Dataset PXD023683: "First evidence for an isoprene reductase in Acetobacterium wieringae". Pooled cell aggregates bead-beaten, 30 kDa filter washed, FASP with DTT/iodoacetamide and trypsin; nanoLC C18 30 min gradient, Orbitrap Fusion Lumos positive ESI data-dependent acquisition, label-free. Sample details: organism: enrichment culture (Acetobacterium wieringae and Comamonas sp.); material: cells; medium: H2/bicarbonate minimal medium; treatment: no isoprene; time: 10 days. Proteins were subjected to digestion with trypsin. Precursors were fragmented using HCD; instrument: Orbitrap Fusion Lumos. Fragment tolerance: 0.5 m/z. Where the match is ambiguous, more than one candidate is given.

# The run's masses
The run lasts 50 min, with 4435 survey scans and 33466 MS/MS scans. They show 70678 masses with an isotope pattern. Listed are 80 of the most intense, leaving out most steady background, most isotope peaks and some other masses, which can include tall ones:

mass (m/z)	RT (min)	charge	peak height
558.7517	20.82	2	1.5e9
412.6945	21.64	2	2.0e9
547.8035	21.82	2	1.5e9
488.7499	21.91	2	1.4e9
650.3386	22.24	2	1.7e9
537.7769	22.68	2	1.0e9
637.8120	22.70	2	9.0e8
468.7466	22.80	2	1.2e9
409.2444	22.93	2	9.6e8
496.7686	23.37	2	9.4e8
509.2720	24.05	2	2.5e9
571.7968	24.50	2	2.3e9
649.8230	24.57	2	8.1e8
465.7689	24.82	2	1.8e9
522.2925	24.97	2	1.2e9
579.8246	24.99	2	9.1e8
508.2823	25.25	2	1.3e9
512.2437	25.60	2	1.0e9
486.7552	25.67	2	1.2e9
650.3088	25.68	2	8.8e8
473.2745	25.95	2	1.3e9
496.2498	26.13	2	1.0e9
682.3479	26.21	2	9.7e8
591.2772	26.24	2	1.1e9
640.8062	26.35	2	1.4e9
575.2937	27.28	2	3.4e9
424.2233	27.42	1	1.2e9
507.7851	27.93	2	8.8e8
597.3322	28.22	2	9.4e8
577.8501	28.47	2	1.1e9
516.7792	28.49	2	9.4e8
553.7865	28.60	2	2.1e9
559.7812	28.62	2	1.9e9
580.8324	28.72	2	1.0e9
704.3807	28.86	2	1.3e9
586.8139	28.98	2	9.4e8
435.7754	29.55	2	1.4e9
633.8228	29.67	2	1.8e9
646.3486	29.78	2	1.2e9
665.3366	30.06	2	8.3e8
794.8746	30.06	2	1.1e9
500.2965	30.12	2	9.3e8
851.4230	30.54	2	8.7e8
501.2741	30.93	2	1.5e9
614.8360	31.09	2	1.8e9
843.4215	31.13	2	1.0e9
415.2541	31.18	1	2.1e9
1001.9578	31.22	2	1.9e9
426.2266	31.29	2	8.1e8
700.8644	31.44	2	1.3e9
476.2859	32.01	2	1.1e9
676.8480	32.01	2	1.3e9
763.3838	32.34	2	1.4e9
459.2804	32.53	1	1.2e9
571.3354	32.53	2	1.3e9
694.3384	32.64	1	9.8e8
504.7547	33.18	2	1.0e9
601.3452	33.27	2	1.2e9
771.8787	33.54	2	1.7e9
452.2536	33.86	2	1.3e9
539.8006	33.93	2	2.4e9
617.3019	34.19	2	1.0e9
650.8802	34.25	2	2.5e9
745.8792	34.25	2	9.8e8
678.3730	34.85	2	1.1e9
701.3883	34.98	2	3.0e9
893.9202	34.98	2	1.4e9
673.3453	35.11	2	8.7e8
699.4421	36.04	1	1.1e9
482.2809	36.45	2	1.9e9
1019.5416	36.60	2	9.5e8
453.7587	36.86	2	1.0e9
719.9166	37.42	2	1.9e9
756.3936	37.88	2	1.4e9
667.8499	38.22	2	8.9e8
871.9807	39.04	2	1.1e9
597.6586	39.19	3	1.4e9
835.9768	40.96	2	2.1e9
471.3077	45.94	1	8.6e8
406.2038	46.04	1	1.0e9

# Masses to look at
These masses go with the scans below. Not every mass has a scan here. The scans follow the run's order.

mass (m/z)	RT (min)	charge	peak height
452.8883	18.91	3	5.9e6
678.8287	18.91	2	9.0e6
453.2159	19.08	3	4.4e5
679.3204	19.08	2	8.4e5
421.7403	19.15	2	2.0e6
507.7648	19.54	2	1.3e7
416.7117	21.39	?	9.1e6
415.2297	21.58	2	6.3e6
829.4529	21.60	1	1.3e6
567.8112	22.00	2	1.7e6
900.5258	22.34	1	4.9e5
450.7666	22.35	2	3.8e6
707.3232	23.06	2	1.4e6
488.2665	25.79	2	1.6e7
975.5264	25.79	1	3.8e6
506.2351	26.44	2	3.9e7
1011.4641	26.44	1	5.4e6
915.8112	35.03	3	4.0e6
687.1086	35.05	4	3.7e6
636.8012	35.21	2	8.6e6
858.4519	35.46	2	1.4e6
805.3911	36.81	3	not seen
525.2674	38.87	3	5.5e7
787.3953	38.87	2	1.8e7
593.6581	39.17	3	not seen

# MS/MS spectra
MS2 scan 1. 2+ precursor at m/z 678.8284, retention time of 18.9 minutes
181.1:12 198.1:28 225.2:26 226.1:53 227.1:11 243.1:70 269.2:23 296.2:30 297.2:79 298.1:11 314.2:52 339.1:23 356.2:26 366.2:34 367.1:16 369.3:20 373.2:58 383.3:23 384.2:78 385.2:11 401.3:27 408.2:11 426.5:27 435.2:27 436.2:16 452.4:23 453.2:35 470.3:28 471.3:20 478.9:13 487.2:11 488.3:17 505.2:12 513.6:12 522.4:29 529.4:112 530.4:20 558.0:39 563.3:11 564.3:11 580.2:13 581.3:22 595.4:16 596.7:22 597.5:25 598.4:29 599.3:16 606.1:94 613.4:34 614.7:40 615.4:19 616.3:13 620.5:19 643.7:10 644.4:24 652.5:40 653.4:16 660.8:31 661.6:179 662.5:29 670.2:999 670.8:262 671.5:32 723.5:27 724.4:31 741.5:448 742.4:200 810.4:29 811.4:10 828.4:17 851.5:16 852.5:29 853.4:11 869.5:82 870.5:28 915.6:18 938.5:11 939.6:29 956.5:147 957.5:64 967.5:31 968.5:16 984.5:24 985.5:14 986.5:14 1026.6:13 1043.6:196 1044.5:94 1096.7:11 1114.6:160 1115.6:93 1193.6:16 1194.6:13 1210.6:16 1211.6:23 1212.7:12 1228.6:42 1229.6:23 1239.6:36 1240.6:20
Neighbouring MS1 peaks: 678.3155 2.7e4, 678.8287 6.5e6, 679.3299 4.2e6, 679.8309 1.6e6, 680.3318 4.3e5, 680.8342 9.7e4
Likeliest peptide: QNASSQPDRPEK
Probability: 99%
Also possible: nothing close
Ions assigned:
mz,ion
225.2,b2-H2O
226.1,b2-NH3
243.1,b2
296.2,b3-H2O
297.2,b3-NH3
314.2,b3
356.2,y3-NH3
383.3,b4-H2O
384.2,b4-NH3
385.2,b4-NH3 M+1
401.3,b4
522.4,y9++
529.4,y4
530.4,y4 M+1
558.0,y10++
598.4,b6-H2O
606.1,y11-H2O++ or b11++
644.4,y5
670.2,precursor-H2O++
723.5,y6-H2O
724.4,y6-NH3
741.5,y6
742.4,y6 M+1
810.4,b8-H2O
852.5,y7-NH3
853.4,y7-NH3 M+1
869.5,y7
870.5,y7 M+1
939.6,y8-NH3
956.5,y8
957.5,y8 M+1
967.5,b9-NH3
968.5,b9-NH3 M+1
984.5,b9
985.5,b9 M+1
1043.6,y9
1044.5,y9 M+1
1114.6,y10
1115.6,y10 M+1
1211.6,y11-NH3
1212.7,y11-NH3 M+1
1228.6,y11
1229.6,y11 M+1

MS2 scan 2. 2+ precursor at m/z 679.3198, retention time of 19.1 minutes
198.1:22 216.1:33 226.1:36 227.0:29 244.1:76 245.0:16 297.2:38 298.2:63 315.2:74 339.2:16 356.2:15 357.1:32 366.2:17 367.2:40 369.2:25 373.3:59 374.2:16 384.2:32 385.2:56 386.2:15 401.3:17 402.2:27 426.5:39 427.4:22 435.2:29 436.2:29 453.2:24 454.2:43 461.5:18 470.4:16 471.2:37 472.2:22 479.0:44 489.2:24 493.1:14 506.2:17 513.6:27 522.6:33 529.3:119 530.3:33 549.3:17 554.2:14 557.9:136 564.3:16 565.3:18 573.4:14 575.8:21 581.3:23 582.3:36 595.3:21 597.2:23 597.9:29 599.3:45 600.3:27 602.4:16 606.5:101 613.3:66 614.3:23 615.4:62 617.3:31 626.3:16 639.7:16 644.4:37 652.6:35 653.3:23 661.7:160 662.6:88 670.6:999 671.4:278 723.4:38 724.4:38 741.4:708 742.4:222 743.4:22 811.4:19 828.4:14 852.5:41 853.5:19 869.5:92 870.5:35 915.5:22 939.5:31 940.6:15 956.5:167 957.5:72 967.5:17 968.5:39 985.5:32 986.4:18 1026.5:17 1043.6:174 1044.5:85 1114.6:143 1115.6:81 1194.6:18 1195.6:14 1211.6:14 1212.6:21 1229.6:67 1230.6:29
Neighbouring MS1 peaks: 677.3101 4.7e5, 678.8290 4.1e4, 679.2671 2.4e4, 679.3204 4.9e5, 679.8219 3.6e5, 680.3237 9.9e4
Against scan 1, this peptide measures about 0.98 Da heavier. Recurring here: that scan's y4, y5, y6, y7, y8, y9, y10 and y10++.
Likeliest peptide: QN[+0.9840]ASSQPDRPEK
Probability: 99%
Also possible: nothing close
Ions assigned:
mz,ion
216.1,a2
226.1,b2-H2O
244.1,b2
297.2,b3-H2O
298.2,b3-NH3
315.2,b3
373.3,y3
384.2,b4-H2O
385.2,b4-NH3
386.2,b4-NH3 M+1
402.2,b4
471.2,b5-H2O
489.2,b5
529.3,y4
530.3,y4 M+1
557.9,y10++
599.3,b6-H2O
606.5,b11++ or y11-H2O++
615.4,y11++
617.3,b6
644.4,y5
670.6,precursor-H2O++
723.4,y6-H2O
741.4,y6
742.4,y6 M+1
852.5,y7-NH3
853.5,y7-NH3 M+1
869.5,y7
870.5,y7 M+1
956.5,y8
968.5,b9-NH3
985.5,b9
986.4,b9 M+1
1043.6,y9
1044.5,y9 M+1
1114.6,y10
1115.6,y10 M+1
1212.6,y11-NH3
1229.6,y11
1230.6,y11 M+1

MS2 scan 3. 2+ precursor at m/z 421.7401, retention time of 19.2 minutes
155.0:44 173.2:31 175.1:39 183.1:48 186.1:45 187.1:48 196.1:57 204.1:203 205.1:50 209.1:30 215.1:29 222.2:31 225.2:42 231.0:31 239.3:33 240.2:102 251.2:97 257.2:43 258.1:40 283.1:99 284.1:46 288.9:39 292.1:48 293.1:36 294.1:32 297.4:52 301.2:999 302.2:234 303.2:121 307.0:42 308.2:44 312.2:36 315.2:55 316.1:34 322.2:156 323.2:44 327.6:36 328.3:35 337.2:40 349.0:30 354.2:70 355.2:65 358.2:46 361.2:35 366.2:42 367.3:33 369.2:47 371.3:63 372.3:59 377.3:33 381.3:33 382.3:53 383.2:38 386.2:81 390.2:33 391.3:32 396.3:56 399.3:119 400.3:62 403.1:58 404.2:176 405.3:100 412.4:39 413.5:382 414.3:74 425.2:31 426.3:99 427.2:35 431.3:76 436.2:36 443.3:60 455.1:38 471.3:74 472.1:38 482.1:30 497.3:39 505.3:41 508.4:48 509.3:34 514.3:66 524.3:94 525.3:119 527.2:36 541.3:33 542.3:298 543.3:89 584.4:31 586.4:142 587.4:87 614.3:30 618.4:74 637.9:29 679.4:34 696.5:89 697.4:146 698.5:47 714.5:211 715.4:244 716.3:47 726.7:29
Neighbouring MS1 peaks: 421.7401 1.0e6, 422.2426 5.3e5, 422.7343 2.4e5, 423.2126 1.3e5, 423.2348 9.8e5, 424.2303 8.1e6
Likeliest peptide: KQDAVPGK
Probability: 99%
Also possible: nothing close
Ions assigned:
mz,ion
204.1,y2
239.3,b2-H2O
240.2,b2-NH3
257.2,b2
301.2,y3
354.2,b3-H2O
426.3,b4-NH3
427.2,b4-NH3 M+1
443.3,b4
471.3,y5
524.3,b5-H2O
525.3,b5-NH3
542.3,b5
543.3,b5 M+1
586.4,y6
679.4,b7-NH3
696.5,b7
697.4,y7-NH3
698.5,y7-NH3 M+1
714.5,y7

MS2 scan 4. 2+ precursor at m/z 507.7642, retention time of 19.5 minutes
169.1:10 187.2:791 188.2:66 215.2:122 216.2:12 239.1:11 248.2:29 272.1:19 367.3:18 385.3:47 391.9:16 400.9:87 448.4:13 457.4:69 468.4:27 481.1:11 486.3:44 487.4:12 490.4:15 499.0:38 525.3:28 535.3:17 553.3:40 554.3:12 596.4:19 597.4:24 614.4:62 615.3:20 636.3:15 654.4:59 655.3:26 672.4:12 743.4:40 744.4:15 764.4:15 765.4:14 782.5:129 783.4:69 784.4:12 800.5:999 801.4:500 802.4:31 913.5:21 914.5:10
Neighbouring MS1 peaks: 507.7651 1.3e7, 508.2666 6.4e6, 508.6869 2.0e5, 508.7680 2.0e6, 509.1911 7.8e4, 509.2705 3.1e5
Likeliest peptide: TIGEQTHTK
Probability: 99%
Also possible: nothing close
Ions assigned:
mz,ion
187.2,a2
215.2,b2
248.2,y2
385.3,y3
400.9,y7++
457.4,y8++
468.4,y4-H2O
486.3,y4
487.4,y4 M+1
499.0,precursor-H2O++
597.4,y5-NH3
614.4,y5
615.3,y5 M+1
743.4,y6
744.4,y6 M+1
782.5,y7-H2O
800.5,y7
801.4,y7 M+1
913.5,y8
914.5,y8 M+1

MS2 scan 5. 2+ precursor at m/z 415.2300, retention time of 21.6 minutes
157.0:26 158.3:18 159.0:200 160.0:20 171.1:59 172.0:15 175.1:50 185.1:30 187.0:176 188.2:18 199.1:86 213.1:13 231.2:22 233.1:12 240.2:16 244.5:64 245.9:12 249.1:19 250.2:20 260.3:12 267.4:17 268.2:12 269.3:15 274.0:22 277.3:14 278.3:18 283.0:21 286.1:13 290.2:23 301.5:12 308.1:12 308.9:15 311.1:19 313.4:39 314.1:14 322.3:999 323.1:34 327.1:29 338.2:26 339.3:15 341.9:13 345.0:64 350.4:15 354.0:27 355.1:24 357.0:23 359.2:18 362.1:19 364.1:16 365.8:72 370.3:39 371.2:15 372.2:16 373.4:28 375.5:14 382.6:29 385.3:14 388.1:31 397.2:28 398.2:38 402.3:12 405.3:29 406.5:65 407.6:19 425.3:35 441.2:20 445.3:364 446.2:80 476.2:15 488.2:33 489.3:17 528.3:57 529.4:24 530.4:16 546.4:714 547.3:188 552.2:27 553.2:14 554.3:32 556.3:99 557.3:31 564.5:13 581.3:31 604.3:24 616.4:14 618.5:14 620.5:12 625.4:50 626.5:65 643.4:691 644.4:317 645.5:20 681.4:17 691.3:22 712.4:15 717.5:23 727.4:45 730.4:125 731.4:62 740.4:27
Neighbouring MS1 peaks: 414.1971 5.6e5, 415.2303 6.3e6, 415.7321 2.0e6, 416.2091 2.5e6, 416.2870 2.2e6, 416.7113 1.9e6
Likeliest peptide: VSPTGNVR
Probability: 99%
Also possible: nothing close
Ions assigned:
mz,ion
159.0,a2
175.1,y1
187.0,b2
322.3,y6++
445.3,y4
446.2,y4 M+1
546.4,y5
547.3,y5 M+1
556.3,b6
557.3,b6 M+1
625.4,y6-H2O
643.4,y6
644.4,y6 M+1
730.4,y7
731.4,y7 M+1

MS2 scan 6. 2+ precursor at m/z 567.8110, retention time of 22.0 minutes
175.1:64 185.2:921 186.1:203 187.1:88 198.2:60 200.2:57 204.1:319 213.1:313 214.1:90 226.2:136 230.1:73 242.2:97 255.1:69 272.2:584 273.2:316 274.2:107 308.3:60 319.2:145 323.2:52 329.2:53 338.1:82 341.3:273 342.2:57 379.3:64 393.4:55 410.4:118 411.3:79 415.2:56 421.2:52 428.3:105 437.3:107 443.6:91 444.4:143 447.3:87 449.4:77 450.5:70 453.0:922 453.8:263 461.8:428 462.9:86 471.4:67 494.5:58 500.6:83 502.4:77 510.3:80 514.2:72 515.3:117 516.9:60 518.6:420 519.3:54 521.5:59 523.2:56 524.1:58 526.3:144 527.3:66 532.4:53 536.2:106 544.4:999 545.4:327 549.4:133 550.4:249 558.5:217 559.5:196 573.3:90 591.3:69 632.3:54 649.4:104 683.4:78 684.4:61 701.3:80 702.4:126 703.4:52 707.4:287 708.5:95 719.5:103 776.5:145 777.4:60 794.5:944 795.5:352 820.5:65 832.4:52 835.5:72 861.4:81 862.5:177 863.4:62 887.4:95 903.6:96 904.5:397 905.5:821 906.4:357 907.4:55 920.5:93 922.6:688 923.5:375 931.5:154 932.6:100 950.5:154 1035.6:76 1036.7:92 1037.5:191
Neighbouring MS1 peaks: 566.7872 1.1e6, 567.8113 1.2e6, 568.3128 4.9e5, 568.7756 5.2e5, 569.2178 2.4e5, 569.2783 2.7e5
Likeliest peptide: VIQSYPKDGK
Probability: 99%
Also possible: nothing close
Ions assigned:
mz,ion
185.2,a2
204.1,y2
213.1,b2
319.2,y3
341.3,b3
410.4,b4-H2O
428.3,b4
447.3,y4
461.8,y8++
518.6,y9++
526.3,y5-H2O
544.4,y5
545.4,y5 M+1
573.3,b5-H2O
591.3,b5
707.4,y6
708.5,y6 M+1
776.5,y7-H2O
794.5,y7
795.5,y7 M+1
922.6,y8
923.5,y8 M+1
931.5,b8
932.6,b8 M+1
1035.6,y9

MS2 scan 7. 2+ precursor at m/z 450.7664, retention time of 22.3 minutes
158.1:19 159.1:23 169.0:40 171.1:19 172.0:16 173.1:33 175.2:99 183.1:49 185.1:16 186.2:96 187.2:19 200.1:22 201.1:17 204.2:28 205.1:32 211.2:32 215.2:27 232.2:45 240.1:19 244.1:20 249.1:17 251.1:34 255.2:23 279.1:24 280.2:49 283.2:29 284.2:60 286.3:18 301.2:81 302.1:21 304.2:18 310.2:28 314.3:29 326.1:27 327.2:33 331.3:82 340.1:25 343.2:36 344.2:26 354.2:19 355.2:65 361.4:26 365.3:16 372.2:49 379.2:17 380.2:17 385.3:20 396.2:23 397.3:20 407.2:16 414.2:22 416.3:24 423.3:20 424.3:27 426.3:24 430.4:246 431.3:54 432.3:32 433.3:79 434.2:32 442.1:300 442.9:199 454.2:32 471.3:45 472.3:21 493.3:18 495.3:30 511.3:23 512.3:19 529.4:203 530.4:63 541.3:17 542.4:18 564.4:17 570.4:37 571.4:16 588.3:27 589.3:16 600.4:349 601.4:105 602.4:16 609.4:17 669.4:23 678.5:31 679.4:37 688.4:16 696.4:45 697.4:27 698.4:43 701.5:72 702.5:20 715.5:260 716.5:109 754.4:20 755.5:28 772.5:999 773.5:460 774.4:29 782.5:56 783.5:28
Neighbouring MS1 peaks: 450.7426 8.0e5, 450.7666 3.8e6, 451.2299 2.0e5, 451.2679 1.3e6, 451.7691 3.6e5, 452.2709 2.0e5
Likeliest peptide: KGDAVVVGR
Probability: 99%
Also possible: nothing close
Ions assigned:
mz,ion
175.2,y1
186.2,b2
215.2,y2-NH3
232.2,y2
283.2,b3-H2O
284.2,b3-NH3
301.2,b3
314.3,y3-NH3
331.3,y3
355.2,b4-NH3
372.2,b4
430.4,y4
431.3,y4 M+1
442.1,precursor-H2O++
471.3,b5
529.4,y5
530.4,y5 M+1
570.4,b6
571.4,b6 M+1
600.4,y6
601.4,y6 M+1
669.4,b7
715.5,y7
716.5,y7 M+1
754.4,y8-H2O
755.5,y8-NH3
772.5,y8
773.5,y8 M+1

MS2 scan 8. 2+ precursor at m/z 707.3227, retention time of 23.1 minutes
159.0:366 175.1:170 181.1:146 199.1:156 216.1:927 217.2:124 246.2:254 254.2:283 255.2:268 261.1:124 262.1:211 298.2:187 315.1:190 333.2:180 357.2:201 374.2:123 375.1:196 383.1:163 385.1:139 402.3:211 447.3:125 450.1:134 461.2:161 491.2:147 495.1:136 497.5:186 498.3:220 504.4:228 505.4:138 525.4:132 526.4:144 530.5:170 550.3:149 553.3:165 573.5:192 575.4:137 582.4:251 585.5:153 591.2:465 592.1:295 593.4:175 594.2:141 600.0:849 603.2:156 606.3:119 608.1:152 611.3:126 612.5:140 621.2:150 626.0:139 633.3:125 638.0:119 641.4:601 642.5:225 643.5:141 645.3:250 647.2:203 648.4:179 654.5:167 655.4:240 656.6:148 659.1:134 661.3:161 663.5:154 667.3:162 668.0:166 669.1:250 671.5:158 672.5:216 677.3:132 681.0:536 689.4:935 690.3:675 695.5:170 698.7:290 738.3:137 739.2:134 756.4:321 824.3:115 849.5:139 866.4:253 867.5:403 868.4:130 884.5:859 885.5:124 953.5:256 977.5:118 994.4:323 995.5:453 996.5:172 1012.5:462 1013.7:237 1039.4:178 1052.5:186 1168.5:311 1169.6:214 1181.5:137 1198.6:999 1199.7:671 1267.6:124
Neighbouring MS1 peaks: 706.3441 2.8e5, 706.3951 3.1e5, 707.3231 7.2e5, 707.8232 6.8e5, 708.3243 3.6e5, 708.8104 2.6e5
Likeliest peptide: SQWQQDHEEVK
Probability: 99%
Also possible: nothing close
Ions assigned:
mz,ion
159.0,immonium W
199.1,b2-NH3
216.1,b2
246.2,y2
374.2,a3
402.3,b3
504.4,y4
600.0,y9++
641.4,y5
642.5,y5 M+1
698.7,precursor-H2O++
756.4,y6
866.4,y7-H2O
867.5,y7-NH3
868.4,y7-NH3 M+1
884.5,y7
885.5,y7 M+1
995.5,y8-NH3
996.5,y8-NH3 M+1
1012.5,y8
1013.7,y8 M+1
1039.4,b8
1168.5,b9
1169.6,b9 M+1
1181.5,y9-NH3
1198.6,y9
1199.7,y9 M+1
1267.6,b10

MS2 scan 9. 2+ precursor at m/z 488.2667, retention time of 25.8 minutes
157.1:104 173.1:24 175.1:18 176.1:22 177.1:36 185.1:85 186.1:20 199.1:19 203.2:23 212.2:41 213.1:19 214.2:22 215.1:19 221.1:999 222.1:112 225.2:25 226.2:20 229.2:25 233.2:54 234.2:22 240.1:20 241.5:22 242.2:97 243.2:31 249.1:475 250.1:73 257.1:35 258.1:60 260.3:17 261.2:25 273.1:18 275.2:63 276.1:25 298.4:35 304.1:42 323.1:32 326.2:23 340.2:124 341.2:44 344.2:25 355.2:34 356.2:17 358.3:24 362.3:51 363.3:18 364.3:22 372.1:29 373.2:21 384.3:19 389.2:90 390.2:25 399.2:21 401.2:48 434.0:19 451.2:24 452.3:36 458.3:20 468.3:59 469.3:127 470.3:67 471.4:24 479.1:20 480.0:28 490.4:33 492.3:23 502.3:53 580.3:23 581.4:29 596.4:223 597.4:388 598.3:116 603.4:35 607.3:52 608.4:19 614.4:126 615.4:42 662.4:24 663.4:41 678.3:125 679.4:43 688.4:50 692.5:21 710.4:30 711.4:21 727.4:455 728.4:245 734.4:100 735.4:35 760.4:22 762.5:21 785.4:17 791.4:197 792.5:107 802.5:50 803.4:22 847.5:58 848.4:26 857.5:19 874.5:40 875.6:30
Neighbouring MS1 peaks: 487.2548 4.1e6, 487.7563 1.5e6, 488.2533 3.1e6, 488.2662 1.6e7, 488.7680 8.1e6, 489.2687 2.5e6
Likeliest peptide: TFIQPNQK
Probability: 90%
Also possible: nothing close
Ions assigned:
mz,ion
221.1,a2
249.1,b2
257.1,y2-H2O
258.1,y2-NH3
275.2,y2
344.2,b3-H2O
362.3,b3
363.3,b3 M+1
389.2,y3
390.2,y3 M+1
469.3,y4-NH3
490.4,b4
596.4,y5-H2O
597.4,y5-NH3
598.3,y5-NH3 M+1
614.4,y5
615.4,y5 M+1
710.4,y6-NH3
727.4,y6
728.4,y6 M+1
874.5,y7

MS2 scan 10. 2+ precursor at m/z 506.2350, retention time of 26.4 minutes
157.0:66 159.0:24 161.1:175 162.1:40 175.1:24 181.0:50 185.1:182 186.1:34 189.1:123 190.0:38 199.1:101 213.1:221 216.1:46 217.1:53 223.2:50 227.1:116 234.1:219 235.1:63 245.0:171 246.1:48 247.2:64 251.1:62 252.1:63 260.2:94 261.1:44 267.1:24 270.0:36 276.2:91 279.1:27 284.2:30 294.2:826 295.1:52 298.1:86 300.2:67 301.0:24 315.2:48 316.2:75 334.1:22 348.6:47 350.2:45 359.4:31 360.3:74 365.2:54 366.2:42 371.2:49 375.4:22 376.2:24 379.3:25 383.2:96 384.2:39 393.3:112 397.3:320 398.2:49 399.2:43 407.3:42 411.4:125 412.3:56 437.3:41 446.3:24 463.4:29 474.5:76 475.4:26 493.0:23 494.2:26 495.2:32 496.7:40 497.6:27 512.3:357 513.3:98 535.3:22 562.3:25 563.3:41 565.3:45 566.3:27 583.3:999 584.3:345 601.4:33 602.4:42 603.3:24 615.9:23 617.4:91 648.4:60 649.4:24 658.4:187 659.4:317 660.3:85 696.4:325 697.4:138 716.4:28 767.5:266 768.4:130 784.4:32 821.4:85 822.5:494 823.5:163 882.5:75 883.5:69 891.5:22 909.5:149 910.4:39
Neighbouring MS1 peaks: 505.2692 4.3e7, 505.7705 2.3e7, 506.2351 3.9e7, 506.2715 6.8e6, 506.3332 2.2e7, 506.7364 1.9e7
Likeliest peptide: EDALADYSK
Probability: 99%
Also possible: nothing close
Ions assigned:
mz,ion
216.1,y2-H2O
227.1,b2-H2O
234.1,y2
245.0,b2
298.1,b3-H2O
316.2,b3
379.3,y3-H2O
397.3,y3
398.2,y3 M+1
494.2,y4-H2O
495.2,y4-NH3
512.3,y4
513.3,y4 M+1
565.3,y5-H2O
583.3,y5
584.3,y5 M+1
696.4,y6
697.4,y6 M+1
767.5,y7
768.4,y7 M+1
882.5,y8

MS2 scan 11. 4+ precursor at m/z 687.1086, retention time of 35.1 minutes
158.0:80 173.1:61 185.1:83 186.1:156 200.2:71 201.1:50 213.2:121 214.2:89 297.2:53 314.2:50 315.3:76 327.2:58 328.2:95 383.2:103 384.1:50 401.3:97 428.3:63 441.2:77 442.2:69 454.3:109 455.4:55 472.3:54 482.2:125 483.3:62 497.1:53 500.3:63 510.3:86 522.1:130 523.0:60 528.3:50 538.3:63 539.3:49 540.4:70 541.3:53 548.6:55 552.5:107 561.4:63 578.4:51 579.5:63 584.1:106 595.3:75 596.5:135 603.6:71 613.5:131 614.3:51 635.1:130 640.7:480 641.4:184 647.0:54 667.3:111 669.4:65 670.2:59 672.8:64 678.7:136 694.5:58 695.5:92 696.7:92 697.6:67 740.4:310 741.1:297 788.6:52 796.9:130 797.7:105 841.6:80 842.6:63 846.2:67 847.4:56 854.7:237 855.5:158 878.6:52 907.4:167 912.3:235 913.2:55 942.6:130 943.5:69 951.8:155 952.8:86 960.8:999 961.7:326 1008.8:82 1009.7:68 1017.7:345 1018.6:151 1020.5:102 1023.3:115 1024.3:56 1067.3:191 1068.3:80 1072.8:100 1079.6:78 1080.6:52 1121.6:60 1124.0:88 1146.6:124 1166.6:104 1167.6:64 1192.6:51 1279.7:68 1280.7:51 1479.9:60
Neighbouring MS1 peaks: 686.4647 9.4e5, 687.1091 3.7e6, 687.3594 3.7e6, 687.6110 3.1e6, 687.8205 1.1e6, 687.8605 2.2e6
Likeliest peptide: NANTVLVNPDDISILSHTTHNQTLK
Probability: 99%
Also possible: nothing close
Ions assigned:
mz,ion
186.1,b2
383.2,b4-H2O
401.3,b4
482.2,b5-H2O
500.3,b5
540.4,y9++
584.1,y10++
595.3,b6-H2O
603.6,y5
613.5,b6
614.3,b6 M+1
640.7,y17+++ or y11++
694.5,b7-H2O
695.5,b7-NH3
740.4,y6
796.9,y14++
841.6,y7
854.7,y15++
912.3,y16++
942.6,y8
943.5,y8 M+1
960.8,y17++
1008.8,y18-H2O++
1017.7,y18++
1020.5,b10-H2O
1067.3,y19++
1079.6,y9
1080.6,y9 M+1
1124.0,y20++
1166.6,y10
1167.6,y10 M+1
1279.7,y11
1479.9,y13

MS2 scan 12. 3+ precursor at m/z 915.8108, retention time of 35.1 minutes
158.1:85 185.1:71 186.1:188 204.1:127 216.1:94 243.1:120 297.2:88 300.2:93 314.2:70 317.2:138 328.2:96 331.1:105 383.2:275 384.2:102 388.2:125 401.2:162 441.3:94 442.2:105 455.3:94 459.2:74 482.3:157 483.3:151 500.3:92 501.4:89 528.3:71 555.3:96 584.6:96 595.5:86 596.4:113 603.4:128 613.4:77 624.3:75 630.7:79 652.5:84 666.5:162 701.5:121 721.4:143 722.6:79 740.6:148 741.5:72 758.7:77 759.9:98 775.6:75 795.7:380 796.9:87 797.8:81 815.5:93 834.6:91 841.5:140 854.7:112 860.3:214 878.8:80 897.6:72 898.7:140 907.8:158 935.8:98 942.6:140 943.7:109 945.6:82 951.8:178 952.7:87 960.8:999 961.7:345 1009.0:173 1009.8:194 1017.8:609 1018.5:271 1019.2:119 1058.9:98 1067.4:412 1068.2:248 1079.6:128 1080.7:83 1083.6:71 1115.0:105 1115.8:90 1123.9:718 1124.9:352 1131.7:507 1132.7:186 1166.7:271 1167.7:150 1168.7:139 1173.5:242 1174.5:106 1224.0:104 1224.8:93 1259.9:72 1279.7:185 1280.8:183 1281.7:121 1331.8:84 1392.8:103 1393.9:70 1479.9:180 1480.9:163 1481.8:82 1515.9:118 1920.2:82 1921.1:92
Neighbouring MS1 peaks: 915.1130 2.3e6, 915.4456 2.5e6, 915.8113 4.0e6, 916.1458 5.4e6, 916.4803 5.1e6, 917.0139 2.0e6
Same neutral mass as scan 11, at another charge and at about the same time. The peaks in common include scan 11's y10, y11, y13, y15++, y17++, y18++, y19++ and y20++.
Likeliest peptide: NANTVLVNPDDISILSHTTHNQTLK
Probability: 99%
Also possible: nothing close
Ions assigned:
mz,ion
158.1,a2
186.1,b2
300.2,b3
383.2,b4-H2O
401.2,b4
482.3,b5-H2O
500.3,b5
595.5,b6-H2O
596.4,b6-NH3
603.4,y5
613.4,b6
740.6,y13++ or y6
795.7,b22+++
841.5,y7
854.7,y15++
942.6,y8
943.7,y8 M+1
960.8,y17++
1017.8,y18++
1067.4,y19++
1079.6,y9
1080.7,y9 M+1
1123.9,y20++
1166.7,y10
1167.7,y10 M+1
1173.5,y21++
1224.0,y22++
1279.7,y11
1392.8,y12
1393.9,y12 M+1
1479.9,y13
1480.9,y13 M+1
1920.2,y17
1921.1,y17 M+1

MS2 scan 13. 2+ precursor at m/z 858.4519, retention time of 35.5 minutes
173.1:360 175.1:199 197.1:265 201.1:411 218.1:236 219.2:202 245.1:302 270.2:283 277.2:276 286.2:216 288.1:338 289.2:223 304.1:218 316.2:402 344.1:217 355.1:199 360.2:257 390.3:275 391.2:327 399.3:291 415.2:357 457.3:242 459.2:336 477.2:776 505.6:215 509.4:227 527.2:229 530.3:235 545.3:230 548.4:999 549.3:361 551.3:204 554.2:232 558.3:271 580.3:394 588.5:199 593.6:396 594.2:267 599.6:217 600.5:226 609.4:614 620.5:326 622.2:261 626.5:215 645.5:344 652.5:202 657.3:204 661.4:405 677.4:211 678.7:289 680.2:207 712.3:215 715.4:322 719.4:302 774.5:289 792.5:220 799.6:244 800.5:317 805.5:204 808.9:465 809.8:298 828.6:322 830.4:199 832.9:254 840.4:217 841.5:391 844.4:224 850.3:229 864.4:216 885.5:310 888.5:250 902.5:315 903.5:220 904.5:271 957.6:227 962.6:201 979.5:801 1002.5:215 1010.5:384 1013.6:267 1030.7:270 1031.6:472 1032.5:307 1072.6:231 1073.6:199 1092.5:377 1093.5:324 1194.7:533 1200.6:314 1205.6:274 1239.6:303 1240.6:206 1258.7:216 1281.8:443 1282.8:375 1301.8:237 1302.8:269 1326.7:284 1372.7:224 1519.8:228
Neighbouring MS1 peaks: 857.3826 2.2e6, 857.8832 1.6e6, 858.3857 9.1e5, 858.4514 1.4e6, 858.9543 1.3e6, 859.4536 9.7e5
Likeliest peptide: VPFATQDEINAAVAAAK
Probability: 99%
Also possible: nothing close
Ions assigned:
mz,ion
197.1,b2
218.1,y2
316.2,a3
344.1,b3
360.2,y4
415.2,b4
459.2,y5
530.3,y6
626.5,b6-H2O
715.4,y8
808.9,y16++
828.6,y9
888.5,b8
957.6,y10
1072.6,y11
1073.6,y11 M+1
1200.6,y12
1239.6,b12-H2O
1301.8,y13
1372.7,y14
1519.8,y15

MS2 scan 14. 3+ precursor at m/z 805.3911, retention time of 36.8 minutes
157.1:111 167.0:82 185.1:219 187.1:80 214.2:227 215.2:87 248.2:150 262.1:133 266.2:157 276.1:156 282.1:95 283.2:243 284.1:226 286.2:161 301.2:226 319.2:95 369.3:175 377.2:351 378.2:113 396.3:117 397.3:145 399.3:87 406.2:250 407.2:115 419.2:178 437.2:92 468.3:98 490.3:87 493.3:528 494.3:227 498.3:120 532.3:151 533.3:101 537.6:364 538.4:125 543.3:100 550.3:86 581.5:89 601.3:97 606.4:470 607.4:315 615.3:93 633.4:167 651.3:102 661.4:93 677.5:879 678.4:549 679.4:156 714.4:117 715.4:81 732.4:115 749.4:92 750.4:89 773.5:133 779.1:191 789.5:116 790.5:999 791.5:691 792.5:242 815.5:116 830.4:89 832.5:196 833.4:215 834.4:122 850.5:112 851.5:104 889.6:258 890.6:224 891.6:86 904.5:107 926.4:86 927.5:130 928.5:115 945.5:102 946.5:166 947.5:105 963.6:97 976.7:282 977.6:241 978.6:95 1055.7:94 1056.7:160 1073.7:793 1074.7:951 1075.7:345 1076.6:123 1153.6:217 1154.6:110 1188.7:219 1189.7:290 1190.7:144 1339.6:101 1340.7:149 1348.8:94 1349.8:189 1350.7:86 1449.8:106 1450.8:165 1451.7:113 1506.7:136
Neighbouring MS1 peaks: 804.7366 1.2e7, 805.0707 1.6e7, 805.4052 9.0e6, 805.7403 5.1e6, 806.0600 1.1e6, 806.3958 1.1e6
Likeliest peptide: unidentified

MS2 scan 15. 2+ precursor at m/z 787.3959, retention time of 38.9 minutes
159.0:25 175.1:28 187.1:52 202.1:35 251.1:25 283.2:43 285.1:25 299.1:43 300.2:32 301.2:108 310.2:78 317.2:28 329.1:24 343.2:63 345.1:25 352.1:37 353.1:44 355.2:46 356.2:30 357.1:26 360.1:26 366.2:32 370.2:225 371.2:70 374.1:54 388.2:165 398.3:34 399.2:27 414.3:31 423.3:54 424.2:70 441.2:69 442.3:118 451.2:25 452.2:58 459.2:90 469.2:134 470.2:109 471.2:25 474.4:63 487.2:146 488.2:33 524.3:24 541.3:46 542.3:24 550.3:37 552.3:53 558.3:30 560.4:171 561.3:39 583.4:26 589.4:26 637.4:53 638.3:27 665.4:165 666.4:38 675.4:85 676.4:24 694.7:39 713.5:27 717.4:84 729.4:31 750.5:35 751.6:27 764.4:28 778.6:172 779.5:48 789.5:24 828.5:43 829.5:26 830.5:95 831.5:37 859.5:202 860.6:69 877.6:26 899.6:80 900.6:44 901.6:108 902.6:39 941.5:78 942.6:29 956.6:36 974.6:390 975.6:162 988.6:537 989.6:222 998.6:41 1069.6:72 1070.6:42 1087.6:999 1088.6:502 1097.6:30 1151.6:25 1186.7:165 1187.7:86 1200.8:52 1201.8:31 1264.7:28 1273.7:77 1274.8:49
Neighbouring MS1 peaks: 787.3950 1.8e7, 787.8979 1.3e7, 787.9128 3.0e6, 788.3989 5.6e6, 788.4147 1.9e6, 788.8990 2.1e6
Likeliest peptide: ADNSVLDALDHLYK
Probability: 99%
Also possible: nothing close
Ions assigned:
mz,ion
159.0,a2
187.1,b2
283.2,b3-H2O
301.2,b3
310.2,y2
360.1,a4
370.2,b4-H2O
388.2,b4
423.3,y3
459.2,a5
469.2,b5-H2O
487.2,b5
488.2,b5 M+1
560.4,y4
561.3,y4 M+1
583.4,b6-NH3
675.4,y5
676.4,y5 M+1
778.6,precursor-H2O++
859.5,y7
860.6,y7 M+1
899.6,b9
900.6,b9 M+1
956.6,y8-H2O
974.6,y8
975.6,y8 M+1
1069.6,y9-H2O
1087.6,y9
1088.6,y9 M+1
1151.6,b11
1186.7,y10
1187.7,y10 M+1
1264.7,b12
1273.7,y11
1274.8,y11 M+1

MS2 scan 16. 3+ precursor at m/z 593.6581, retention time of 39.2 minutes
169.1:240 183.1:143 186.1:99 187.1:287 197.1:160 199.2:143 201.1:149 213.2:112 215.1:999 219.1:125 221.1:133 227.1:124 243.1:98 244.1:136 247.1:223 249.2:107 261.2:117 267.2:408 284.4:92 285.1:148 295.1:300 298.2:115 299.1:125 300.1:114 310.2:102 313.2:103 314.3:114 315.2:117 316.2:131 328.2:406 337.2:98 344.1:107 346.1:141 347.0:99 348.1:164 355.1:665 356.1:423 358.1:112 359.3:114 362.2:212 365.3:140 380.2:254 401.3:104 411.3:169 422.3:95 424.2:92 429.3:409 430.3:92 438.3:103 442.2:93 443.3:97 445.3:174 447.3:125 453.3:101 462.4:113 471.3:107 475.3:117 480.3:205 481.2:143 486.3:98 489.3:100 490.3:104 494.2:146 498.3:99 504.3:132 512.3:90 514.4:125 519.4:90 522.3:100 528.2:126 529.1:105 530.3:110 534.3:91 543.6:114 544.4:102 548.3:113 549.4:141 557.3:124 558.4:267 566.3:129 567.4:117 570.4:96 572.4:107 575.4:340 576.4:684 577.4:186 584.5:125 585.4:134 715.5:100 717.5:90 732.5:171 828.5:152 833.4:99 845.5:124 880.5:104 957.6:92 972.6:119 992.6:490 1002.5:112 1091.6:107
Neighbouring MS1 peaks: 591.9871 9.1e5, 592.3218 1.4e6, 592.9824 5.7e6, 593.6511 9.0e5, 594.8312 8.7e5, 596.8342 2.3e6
Likeliest peptide: AILMDLDGQVLAHAGVR
Probability: 40%
Also possible: nothing close
Ions assigned:
mz,ion
215.1,b4++
298.2,b3
429.3,b4
430.3,b4 M+1
504.3,y10++
576.4,b11-H2O++
585.4,b11++
957.6,b9

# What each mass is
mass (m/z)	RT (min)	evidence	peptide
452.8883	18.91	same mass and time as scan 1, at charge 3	QNASSQPDRPEK
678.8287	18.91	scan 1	QNASSQPDRPEK
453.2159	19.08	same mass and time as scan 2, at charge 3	QN[+0.9840]ASSQPDRPEK
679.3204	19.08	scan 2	QN[+0.9840]ASSQPDRPEK
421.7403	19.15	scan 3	KQDAVPGK
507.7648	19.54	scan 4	TIGEQTHTK
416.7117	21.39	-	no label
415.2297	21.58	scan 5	VSPTGNVR
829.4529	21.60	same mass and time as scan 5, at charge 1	VSPTGNVR
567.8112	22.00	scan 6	VIQSYPKDGK
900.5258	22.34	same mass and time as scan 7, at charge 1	KGDAVVVGR
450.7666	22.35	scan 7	KGDAVVVGR
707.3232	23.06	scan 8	SQWQQDHEEVK
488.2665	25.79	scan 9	TFIQPNQK
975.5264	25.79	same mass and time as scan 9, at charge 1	TFIQPNQK
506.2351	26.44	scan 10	EDALADYSK
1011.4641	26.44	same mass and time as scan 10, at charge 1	EDALADYSK
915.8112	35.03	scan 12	NANTVLVNPDDISILSHTTHNQTLK
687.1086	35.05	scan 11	NANTVLVNPDDISILSHTTHNQTLK
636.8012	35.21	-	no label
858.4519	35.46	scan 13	VPFATQDEINAAVAAAK
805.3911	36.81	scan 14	no label
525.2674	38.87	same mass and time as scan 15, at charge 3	ADNSVLDALDHLYK
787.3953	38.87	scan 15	ADNSVLDALDHLYK
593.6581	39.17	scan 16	AILMDLDGQVLAHAGVR (only a guess)